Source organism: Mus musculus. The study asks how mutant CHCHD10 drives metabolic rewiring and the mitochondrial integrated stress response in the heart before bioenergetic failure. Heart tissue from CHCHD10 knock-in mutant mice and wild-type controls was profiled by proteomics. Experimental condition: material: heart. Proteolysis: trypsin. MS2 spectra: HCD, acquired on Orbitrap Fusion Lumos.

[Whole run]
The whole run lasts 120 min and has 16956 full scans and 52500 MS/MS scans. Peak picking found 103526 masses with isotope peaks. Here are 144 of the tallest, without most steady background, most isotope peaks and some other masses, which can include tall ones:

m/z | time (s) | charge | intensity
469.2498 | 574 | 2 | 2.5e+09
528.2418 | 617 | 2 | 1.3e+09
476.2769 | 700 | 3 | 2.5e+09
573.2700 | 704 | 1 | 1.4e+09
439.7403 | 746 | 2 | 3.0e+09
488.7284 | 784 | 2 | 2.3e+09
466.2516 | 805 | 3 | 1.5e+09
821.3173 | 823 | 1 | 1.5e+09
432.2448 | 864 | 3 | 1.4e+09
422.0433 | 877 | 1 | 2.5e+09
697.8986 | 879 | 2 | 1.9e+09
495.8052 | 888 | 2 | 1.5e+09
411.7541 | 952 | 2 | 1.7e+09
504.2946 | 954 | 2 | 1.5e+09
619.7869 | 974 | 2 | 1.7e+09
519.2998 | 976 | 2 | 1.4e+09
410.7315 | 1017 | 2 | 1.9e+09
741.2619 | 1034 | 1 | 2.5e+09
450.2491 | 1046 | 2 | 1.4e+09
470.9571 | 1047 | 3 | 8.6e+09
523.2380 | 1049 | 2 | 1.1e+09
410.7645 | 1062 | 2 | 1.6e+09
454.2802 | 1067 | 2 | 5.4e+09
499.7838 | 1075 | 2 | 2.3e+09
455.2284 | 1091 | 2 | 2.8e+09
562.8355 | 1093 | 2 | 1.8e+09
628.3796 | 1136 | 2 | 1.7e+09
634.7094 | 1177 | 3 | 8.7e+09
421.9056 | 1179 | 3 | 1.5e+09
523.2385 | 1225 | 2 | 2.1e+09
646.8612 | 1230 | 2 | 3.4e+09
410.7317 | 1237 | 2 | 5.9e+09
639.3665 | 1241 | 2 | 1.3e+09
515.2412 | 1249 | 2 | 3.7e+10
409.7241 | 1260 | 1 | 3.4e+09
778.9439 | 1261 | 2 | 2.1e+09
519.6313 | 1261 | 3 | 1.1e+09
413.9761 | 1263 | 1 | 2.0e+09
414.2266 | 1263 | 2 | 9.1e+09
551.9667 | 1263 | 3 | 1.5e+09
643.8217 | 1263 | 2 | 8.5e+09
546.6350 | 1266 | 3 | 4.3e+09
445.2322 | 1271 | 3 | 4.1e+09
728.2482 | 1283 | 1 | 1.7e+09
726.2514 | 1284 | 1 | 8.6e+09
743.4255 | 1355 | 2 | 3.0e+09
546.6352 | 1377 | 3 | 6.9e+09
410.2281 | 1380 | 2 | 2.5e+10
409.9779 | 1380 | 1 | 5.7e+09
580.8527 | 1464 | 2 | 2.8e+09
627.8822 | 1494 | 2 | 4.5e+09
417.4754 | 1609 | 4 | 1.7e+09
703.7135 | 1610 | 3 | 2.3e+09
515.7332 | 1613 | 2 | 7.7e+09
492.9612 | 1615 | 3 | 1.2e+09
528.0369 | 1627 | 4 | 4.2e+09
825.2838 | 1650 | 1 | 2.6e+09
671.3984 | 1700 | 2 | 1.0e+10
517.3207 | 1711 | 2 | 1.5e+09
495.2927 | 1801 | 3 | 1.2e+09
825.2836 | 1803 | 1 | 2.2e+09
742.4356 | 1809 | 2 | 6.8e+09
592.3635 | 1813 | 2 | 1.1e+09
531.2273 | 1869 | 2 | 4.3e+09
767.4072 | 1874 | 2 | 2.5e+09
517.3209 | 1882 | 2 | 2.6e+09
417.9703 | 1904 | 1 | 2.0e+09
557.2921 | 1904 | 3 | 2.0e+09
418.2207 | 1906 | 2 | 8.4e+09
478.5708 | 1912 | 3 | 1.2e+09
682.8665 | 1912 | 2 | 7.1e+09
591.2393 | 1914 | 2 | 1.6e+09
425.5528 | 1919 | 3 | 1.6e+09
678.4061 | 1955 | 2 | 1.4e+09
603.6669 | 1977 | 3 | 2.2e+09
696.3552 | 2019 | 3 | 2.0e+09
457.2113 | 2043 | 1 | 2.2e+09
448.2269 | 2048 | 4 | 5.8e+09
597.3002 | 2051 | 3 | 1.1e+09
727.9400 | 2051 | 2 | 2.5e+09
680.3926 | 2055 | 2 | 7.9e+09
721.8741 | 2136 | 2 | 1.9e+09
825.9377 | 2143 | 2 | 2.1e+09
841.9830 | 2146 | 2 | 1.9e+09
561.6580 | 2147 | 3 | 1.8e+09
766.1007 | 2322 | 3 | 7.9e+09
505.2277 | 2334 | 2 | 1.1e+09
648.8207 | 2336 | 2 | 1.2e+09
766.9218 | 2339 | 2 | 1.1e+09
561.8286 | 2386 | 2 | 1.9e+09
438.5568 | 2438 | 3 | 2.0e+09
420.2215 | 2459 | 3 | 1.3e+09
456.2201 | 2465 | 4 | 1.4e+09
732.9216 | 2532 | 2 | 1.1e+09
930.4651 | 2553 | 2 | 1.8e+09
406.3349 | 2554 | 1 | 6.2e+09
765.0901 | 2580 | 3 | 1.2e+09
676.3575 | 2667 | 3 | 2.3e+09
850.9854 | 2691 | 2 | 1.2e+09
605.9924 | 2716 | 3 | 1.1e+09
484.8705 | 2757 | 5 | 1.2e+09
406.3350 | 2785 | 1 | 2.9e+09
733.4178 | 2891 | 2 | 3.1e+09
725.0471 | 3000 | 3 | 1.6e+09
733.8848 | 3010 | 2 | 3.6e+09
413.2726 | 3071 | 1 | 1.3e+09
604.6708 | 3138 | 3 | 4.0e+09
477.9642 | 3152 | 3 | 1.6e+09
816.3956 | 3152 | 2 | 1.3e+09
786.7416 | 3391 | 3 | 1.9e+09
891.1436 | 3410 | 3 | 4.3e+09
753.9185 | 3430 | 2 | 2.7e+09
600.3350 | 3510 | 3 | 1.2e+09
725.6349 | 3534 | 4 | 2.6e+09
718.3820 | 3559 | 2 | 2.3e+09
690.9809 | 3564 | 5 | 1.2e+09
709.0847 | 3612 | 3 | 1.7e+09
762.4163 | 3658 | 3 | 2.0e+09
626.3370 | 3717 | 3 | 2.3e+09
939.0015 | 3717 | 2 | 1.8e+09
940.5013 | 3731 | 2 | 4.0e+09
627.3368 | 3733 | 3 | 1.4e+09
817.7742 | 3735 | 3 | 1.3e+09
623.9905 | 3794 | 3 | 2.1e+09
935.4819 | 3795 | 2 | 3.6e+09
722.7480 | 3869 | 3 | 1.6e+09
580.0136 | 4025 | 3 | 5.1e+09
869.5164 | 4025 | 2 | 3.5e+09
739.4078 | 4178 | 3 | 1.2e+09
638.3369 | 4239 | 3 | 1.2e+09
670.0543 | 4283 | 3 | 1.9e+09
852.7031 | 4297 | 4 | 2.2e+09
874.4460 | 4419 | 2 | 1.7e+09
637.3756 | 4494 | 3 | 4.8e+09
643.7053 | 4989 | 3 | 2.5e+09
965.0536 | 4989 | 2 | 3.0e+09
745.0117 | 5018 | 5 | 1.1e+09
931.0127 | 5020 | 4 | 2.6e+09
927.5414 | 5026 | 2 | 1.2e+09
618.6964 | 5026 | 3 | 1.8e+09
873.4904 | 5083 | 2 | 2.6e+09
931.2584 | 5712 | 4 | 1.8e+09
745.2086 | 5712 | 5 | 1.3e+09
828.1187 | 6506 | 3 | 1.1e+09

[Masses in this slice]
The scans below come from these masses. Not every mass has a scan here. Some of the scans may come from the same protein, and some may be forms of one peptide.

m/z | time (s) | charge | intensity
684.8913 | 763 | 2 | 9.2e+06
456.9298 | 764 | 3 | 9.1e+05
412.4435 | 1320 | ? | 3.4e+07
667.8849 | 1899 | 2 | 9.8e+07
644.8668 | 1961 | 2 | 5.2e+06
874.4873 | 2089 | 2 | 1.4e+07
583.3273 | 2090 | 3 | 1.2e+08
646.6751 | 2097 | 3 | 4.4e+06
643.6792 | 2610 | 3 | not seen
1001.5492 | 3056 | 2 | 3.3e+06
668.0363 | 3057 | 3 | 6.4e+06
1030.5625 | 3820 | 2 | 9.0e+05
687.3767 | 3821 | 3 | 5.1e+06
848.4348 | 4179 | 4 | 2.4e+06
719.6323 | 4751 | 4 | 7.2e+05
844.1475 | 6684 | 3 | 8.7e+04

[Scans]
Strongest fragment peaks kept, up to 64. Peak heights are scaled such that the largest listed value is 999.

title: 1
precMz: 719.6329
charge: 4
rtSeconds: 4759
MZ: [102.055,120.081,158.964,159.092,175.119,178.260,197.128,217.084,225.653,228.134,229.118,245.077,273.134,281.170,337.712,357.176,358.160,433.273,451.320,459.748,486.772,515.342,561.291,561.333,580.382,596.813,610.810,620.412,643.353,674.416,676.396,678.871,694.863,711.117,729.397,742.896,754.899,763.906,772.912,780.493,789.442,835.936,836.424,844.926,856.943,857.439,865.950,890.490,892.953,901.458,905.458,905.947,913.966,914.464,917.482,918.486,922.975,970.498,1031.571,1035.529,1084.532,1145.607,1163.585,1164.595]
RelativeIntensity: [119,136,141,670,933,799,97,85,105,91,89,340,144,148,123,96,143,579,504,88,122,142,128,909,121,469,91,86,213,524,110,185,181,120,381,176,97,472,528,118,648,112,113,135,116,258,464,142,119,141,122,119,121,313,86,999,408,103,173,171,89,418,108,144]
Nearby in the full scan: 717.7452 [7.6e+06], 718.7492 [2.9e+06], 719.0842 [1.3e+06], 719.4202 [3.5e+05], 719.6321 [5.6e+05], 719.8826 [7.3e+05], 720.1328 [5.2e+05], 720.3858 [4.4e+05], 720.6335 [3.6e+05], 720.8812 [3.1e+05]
Peak identities: 102.055 -> immonium E; 159.092 -> immonium W; 175.119 -> y1; 217.084 -> internal DE-CO; 228.134 -> internal LN; 229.118 -> internal LD; 245.077 -> internal DE; 357.176 -> internal QLD; 358.160 -> internal LDE; 433.273 -> b1; 486.772 -> y8++; 515.342 -> y4; 561.333 -> b2; 643.353 -> y11++; 674.416 -> b3; 678.871 -> y12++; 729.397 -> y13++; 763.906 -> y14-H2O++; 772.912 -> y14++; 789.442 -> b4; 856.943 -> y15-H2O++; 857.439 -> y15-NH3++; 865.950 -> y15++; 890.490 -> a5; 901.458 -> b5-NH3; 913.966 -> y16-H2O++; 914.464 -> y16-NH3++; 918.486 -> b5; 922.975 -> y16++; 1031.571 -> b6; 1035.529 -> y18-NH3++; 1145.607 -> b7
Top candidate: (+304.21)-QQLDELNWSTALAEGERDALRR
Reliability: 99%

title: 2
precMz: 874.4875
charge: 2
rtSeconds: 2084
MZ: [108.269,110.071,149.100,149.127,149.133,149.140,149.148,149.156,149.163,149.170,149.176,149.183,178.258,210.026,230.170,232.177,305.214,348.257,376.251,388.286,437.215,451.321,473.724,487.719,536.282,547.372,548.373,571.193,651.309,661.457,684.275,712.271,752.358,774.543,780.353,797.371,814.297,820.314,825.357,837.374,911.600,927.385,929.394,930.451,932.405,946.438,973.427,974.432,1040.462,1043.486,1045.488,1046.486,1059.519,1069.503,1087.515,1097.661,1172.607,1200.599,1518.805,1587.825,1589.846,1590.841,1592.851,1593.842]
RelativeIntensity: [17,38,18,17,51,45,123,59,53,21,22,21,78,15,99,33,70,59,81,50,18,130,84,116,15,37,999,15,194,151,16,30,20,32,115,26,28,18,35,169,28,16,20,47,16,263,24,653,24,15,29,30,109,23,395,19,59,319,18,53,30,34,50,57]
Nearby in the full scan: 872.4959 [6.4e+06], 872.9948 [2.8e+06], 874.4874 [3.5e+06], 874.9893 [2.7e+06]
Peak identities: 110.071 -> immonium H; 305.214 -> whole tag; 348.257 -> a1; 376.251 -> b1; 437.215 -> internal EGHI; 451.321 -> y1; 487.719 -> b6++; 536.282 -> b2; 548.373 -> y2; 651.309 -> b3; 661.457 -> y3; 752.358 -> a4; 774.543 -> y4; 780.353 -> b4; 837.374 -> b5; 911.600 -> y5; 946.438 -> a6; 974.432 -> b6; 1059.519 -> a7; 1069.503 -> b7-H2O; 1087.515 -> b7; 1097.661 -> y7; 1172.607 -> a8; 1200.599 -> b8
Top candidate: (+304.21)-AC(+57.02)DEGHIIPK(+304.21)
Reliability: 99%

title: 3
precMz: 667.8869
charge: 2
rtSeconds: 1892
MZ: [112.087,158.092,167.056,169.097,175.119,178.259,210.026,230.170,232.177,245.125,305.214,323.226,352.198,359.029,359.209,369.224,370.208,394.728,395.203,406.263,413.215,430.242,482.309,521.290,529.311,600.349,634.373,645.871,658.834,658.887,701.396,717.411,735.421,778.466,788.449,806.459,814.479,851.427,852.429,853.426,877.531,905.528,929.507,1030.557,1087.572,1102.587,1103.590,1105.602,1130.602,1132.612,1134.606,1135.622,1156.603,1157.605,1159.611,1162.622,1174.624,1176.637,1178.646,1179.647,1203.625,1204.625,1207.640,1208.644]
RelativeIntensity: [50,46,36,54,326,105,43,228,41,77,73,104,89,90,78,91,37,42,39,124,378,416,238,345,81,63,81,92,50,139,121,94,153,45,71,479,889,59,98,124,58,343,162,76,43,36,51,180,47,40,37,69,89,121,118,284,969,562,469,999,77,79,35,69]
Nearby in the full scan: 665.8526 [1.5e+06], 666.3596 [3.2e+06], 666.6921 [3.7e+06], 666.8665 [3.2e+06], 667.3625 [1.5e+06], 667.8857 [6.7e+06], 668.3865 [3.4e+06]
Peak identities: 112.087 -> immonium R-NH3; 158.092 -> y1-NH3; 169.097 -> internal PA; 175.119 -> y1; 245.125 -> y2-NH3; 305.214 -> whole tag; 406.263 -> b1; 413.215 -> y4-NH3; 430.242 -> y4; 521.290 -> b2; 529.311 -> y5; 600.349 -> y6; 634.373 -> b3; 701.396 -> y7; 717.411 -> b4-H2O; 735.421 -> b4; 778.466 -> a5; 788.449 -> b5-H2O; 806.459 -> b5; 814.479 -> y8; 877.531 -> a6; 905.528 -> b6; 929.507 -> y9
Top candidate: (+304.21)-TDLTAVPASR
Reliability: 99%

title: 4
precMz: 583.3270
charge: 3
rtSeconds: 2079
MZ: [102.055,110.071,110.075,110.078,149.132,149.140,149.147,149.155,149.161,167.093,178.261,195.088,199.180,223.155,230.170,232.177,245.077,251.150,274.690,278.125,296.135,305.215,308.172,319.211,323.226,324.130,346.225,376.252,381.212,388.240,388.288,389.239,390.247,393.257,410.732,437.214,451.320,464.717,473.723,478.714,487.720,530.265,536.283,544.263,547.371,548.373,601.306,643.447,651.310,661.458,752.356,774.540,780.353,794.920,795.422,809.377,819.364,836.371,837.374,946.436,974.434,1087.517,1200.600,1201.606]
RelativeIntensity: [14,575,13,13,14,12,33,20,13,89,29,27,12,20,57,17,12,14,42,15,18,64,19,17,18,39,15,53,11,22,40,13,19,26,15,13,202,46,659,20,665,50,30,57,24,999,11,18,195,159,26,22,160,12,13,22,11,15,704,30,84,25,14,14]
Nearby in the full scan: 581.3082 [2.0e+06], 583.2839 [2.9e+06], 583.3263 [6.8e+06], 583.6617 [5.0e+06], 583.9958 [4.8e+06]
Same neutral mass as scan 2, at another charge and at about the same time. Recurring here: that scan's b6, b6++, b7, b8, y1, y2, y3 and y4.
Peak identities: 102.055 -> immonium E; 110.071 -> immonium H; 167.093 -> internal GH-CO; 195.088 -> internal GH; 223.155 -> internal HI-CO; 245.077 -> internal DE; 251.150 -> internal HI; 274.690 -> y2++; 305.215 -> whole tag; 308.172 -> internal GHI; 324.130 -> internal EGH; 376.252 -> b1; 437.214 -> internal EGHI; 451.320 -> y1; 478.714 -> b6-H2O++; 487.720 -> b6++; 536.283 -> b2; 544.263 -> b7++; 548.373 -> y2; 643.447 -> y3-H2O; 651.310 -> b3; 661.458 -> y3; 752.356 -> a4; 774.540 -> y4; 780.353 -> b4; 809.377 -> a5; 819.364 -> b5-H2O; 837.374 -> b5; 946.436 -> a6; 974.434 -> b6; 1087.517 -> b7; 1200.600 -> b8; 1201.606 -> b8 13C
Top candidate: (+304.21)-AC(+57.02)DEGHIIPK(+304.21)
Reliability: 99%

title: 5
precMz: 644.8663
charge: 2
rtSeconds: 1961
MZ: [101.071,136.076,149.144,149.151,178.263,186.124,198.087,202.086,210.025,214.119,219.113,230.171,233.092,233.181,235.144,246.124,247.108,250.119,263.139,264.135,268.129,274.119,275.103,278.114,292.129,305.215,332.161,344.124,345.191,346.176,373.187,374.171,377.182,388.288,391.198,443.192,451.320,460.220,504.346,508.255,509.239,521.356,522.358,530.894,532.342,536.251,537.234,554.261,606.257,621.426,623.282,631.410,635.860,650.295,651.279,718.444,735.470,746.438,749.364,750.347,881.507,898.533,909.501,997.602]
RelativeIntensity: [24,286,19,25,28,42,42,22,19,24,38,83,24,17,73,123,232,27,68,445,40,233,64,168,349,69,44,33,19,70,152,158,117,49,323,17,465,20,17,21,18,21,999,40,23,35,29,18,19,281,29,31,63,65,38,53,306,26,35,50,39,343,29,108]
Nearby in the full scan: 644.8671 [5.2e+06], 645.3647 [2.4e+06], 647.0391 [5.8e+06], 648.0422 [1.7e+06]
Peak identities: 101.071 -> a1; 136.076 -> immonium Y; 186.124 -> internal NV-CO; 214.119 -> internal NV; 235.144 -> internal YV-CO; 250.119 -> internal YN-CO; 263.139 -> internal YV; 264.135 -> a2; 274.119 -> b2-H2O; 275.103 -> b2-NH3; 278.114 -> internal YN; 292.129 -> b2; 305.215 -> whole tag; 373.187 -> b3-H2O; 374.171 -> b3-NH3; 377.182 -> internal VYN; 391.198 -> b3; 451.320 -> y1; 504.346 -> y2-H2O; 522.358 -> y2; 536.251 -> b4-H2O; 537.234 -> b4-NH3; 554.261 -> b4; 621.426 -> y3; 635.860 -> parent-H2O++; 650.295 -> b5-H2O; 651.279 -> b5-NH3; 718.444 -> y4-NH3; 735.470 -> y4; 749.364 -> b6-H2O; 750.347 -> b6-NH3; 881.507 -> y5-NH3; 898.533 -> y5; 997.602 -> y6
Top candidate: QYVYNVAK(+304.21)
Reliability: 99%

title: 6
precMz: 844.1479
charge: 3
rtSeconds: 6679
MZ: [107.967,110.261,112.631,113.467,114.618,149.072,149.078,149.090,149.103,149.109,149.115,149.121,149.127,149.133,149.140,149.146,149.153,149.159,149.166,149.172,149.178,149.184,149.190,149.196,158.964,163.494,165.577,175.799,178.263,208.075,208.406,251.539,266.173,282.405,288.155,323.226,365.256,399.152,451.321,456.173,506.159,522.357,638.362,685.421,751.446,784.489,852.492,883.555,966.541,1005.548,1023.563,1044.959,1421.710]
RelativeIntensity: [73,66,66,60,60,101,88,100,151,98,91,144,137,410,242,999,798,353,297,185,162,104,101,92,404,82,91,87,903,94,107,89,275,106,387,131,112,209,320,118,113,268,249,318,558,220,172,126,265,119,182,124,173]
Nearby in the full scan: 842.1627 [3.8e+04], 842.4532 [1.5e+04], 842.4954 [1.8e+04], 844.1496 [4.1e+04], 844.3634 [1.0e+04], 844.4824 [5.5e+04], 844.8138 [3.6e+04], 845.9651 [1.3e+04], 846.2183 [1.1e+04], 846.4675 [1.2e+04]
Peak identities: 399.152 -> internal PDAD; 451.321 -> y1; 522.357 -> y2; 638.362 -> b2; 685.421 -> y3; 751.446 -> b3; 784.489 -> y4; 852.492 -> b4; 883.555 -> y5; 966.541 -> b5; 1005.548 -> b6-H2O; 1023.563 -> b6; 1421.710 -> b10
Top candidate: (+304.21)-FWITNGPDADILVVYAK(+304.21)
Reliability: 99%

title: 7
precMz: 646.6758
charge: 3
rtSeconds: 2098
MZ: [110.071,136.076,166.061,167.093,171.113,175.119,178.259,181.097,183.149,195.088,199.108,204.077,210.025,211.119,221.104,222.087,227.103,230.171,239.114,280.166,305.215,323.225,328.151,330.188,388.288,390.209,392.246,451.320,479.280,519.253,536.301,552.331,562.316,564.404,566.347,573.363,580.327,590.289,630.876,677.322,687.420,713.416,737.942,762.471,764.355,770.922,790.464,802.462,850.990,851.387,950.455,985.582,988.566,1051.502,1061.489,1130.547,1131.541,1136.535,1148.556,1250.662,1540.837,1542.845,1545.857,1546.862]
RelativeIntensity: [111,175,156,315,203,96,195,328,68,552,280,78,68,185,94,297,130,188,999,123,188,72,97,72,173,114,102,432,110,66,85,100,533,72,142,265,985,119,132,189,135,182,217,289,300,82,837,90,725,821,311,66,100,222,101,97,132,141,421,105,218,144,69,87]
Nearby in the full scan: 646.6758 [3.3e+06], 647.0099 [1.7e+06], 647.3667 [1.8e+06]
Peak identities: 175.119 -> y1; 305.215 -> whole tag; 390.209 -> y3; 392.246 -> b1; 479.280 -> b2; 519.253 -> y4; 552.331 -> a3; 562.316 -> b3-H2O; 580.327 -> b3; 590.289 -> y5; 677.322 -> y6; 762.471 -> a5; 764.355 -> y7; 790.464 -> b5; 851.387 -> y8; 950.455 -> y9; 988.566 -> b7; 1051.502 -> y10; 1130.547 -> y11-H2O; 1131.541 -> y11-H2O 13C; 1148.556 -> y11
Top candidate: (+304.21)-SSTPLPTVSSSAENTR
Reliability: 99%

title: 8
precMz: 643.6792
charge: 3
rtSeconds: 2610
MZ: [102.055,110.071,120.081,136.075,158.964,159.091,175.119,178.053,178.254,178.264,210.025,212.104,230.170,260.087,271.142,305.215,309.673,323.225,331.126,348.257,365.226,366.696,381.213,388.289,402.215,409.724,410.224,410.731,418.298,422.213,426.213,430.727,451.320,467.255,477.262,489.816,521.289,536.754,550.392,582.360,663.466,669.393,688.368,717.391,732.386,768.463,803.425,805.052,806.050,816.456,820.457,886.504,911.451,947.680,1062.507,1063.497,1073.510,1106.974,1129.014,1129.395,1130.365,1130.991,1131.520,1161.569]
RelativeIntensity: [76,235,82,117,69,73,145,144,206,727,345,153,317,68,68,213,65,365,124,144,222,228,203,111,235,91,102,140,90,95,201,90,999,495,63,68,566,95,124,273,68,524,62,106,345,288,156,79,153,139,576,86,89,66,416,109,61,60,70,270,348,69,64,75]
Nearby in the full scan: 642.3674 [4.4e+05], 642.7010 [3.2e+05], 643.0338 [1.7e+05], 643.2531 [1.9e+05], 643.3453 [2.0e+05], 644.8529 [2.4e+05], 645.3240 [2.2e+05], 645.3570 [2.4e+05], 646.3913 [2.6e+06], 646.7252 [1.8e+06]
Peak identities: 102.055 -> immonium E; 260.087 -> internal GSD; 305.215 -> whole tag; 331.126 -> internal AGSD; 451.320 -> y1; 521.289 -> b2; 582.360 -> y2; 669.393 -> y3; 732.386 -> b4; 768.463 -> y4; 803.425 -> b5; 1062.507 -> b8; 1161.569 -> b9
Top candidate: (+304.21)-SEPNAGSDVVSMK(+304.21)
Reliability: 99%

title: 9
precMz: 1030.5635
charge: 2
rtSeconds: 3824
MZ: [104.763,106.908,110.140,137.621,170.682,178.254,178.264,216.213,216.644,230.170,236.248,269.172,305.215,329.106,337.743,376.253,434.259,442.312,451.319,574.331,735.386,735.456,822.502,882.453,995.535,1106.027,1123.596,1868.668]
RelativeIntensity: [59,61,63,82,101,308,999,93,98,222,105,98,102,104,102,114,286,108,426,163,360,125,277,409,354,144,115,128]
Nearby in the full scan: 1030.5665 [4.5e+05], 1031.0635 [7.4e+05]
Peak identities: 305.215 -> whole tag; 434.259 -> b1; 451.319 -> y1; 735.386 -> b4; 822.502 -> y5; 882.453 -> b5; 995.535 -> b6; 1123.596 -> b7
Top candidate: (+304.21)-EVSDFIQDSGQVK(+304.21)
Reliability: 99%

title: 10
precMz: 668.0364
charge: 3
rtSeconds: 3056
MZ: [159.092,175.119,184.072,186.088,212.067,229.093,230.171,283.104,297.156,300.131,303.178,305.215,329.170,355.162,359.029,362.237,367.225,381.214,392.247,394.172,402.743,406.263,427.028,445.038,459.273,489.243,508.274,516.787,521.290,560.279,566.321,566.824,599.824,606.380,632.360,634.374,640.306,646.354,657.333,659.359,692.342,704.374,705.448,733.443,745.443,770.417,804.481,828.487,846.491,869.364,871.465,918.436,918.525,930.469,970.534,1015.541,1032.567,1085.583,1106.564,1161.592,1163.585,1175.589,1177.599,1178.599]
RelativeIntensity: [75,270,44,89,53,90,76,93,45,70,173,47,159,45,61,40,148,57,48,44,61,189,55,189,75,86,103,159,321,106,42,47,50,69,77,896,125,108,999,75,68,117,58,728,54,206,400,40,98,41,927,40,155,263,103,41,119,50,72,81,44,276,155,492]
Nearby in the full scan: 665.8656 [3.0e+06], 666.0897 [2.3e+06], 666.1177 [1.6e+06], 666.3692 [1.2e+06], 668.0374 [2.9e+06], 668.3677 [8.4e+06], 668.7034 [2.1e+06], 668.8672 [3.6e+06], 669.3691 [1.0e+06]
Peak identities: 175.119 -> y1; 186.088 -> internal AN; 229.093 -> internal NN; 300.131 -> internal ANN; 303.178 -> y2; 305.215 -> whole tag; 329.170 -> y6++; 355.162 -> internal PAGE; 392.247 -> b1; 489.243 -> y4; 521.290 -> b2; 560.279 -> y5; 606.380 -> a3; 634.374 -> b3; 640.306 -> y6-NH3; 657.333 -> y6; 705.448 -> a4; 733.443 -> b4; 770.417 -> y7; 804.481 -> b5; 871.465 -> y8; 918.525 -> b6; 970.534 -> y9; 1015.541 -> b7-NH3; 1032.567 -> b7
Top candidate: (+304.21)-SELVANNVTLPAGEQR
Reliability: 99%
Likely co-fragmented peptide: (+304.21)-TPELTWER/2 at m/z 668.37, with 632.360 -> b3; 704.374 -> y5; 745.443 -> b4; 846.491 -> b5; 930.469 -> y7

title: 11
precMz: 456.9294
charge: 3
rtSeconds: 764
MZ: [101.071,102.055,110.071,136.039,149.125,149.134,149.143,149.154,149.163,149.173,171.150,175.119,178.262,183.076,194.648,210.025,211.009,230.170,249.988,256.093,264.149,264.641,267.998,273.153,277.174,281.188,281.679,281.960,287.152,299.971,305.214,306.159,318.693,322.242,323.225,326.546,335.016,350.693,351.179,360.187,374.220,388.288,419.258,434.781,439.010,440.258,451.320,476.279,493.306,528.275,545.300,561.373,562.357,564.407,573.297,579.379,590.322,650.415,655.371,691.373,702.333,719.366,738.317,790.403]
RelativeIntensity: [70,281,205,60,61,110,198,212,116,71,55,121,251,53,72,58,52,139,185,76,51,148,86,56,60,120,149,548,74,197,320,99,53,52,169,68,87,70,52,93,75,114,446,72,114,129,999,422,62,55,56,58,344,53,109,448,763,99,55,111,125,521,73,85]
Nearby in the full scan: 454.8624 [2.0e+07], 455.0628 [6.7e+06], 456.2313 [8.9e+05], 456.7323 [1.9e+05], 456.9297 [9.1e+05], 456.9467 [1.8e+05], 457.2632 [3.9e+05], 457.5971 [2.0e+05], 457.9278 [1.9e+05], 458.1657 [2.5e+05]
Peak identities: 101.071 -> immonium Q; 102.055 -> immonium E; 281.679 -> y2-NH3++; 305.214 -> whole tag; 419.258 -> b1; 451.320 -> y1; 476.279 -> b2; 562.357 -> y2-NH3; 573.297 -> b3-NH3; 579.379 -> y2; 590.322 -> b3; 650.415 -> y3; 691.373 -> a4; 702.333 -> b4-NH3; 719.366 -> b4; 790.403 -> b5
Top candidate: (+304.21)-NGNEAQK(+304.21)
Reliability: 99%

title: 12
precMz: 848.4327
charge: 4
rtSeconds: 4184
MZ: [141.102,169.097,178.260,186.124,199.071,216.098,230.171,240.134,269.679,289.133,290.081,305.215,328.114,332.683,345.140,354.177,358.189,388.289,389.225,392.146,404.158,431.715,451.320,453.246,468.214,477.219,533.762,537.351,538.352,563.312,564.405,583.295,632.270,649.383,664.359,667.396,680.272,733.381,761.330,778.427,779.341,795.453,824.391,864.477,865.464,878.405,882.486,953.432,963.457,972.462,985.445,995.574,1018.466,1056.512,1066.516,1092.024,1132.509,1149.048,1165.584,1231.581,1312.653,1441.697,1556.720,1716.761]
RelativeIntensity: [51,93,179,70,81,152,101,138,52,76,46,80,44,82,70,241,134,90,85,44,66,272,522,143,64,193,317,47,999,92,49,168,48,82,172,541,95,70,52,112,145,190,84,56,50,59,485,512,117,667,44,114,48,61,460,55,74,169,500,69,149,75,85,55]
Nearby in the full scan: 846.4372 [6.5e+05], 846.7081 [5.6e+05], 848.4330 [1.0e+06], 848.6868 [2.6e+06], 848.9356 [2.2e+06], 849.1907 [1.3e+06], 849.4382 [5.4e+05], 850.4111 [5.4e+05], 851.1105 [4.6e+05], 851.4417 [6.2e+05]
Peak identities: 141.102 -> internal PA-CO; 169.097 -> internal PA; 216.098 -> internal NT; 240.134 -> internal PAA; 269.679 -> y2++; 290.081 -> internal C(+57.02)E; 305.215 -> whole tag; 345.140 -> internal SQE; 354.177 -> internal PAAN; 389.225 -> y4-H2O++; 392.146 -> internal FED; 451.320 -> y1; 453.246 -> internal PAANV; 538.352 -> y2; 649.383 -> y3-H2O; 667.396 -> y3; 778.427 -> y4-NH3; 795.453 -> y4; 864.477 -> y5-H2O; 865.464 -> y5-NH3; 882.486 -> y5; 963.457 -> b14-H2O++; 972.462 -> b14++; 995.574 -> y6; 1056.512 -> b16++; 1092.024 -> b17++; 1149.048 -> b18++
Top candidate: GSNTC(+57.02)ELVFEDC(+57.02)K(+304.21)VPAANVLSQESK(+304.21)
Reliability: 90%

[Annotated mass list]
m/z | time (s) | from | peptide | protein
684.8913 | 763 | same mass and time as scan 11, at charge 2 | (+304.21)-NGNEAQK(+304.21) | Ivd
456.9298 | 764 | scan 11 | (+304.21)-NGNEAQK(+304.21) | Ivd
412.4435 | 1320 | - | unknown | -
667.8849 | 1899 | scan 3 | (+304.21)-TDLTAVPASR | Ivd
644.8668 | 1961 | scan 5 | QYVYNVAK(+304.21) | Ivd
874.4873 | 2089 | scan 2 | (+304.21)-AC(+57.02)DEGHIIPK(+304.21) | Ivd
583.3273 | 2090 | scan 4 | (+304.21)-AC(+57.02)DEGHIIPK(+304.21) | Ivd
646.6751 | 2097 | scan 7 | (+304.21)-SSTPLPTVSSSAENTR | Tmpo
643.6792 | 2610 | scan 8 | (+304.21)-SEPNAGSDVVSMK(+304.21) | Ivd
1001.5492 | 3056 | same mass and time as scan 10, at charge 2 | (+304.21)-SELVANNVTLPAGEQR | Tmpo
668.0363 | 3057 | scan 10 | (+304.21)-SELVANNVTLPAGEQR | Tmpo
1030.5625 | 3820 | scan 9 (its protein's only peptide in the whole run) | (+304.21)-EVSDFIQDSGQVK(+304.21) | Spag7 (rests on one peptide)
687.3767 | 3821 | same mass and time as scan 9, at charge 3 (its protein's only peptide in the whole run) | (+304.21)-EVSDFIQDSGQVK(+304.21) | Spag7 (rests on one peptide)
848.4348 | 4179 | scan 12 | GSNTC(+57.02)ELVFEDC(+57.02)K(+304.21)VPAANVLSQESK(+304.21) | Ivd
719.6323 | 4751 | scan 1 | (+304.21)-QQLDELNWSTALAEGERDALRR | Synm
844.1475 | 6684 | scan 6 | (+304.21)-FWITNGPDADILVVYAK(+304.21) | Ivd

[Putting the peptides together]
- Scans 2, 3, 4, 5, 6, 8, 11 and 12: 7 peptides of Isovaleryl-CoA dehydrogenase, mitochondrial (Ivd, Q9JHI5). These scans cover residues 141-147, 166-178, 195-221, 248-272 and 339-356 of its 424 residues.
- Scans 7 and 10: 2 peptides of Lamina-associated polypeptide 2, isoforms beta/delta/epsilon/gamma (Tmpo, Q61029). These scans cover residues 18-33 and 157-172 of its 452 residues.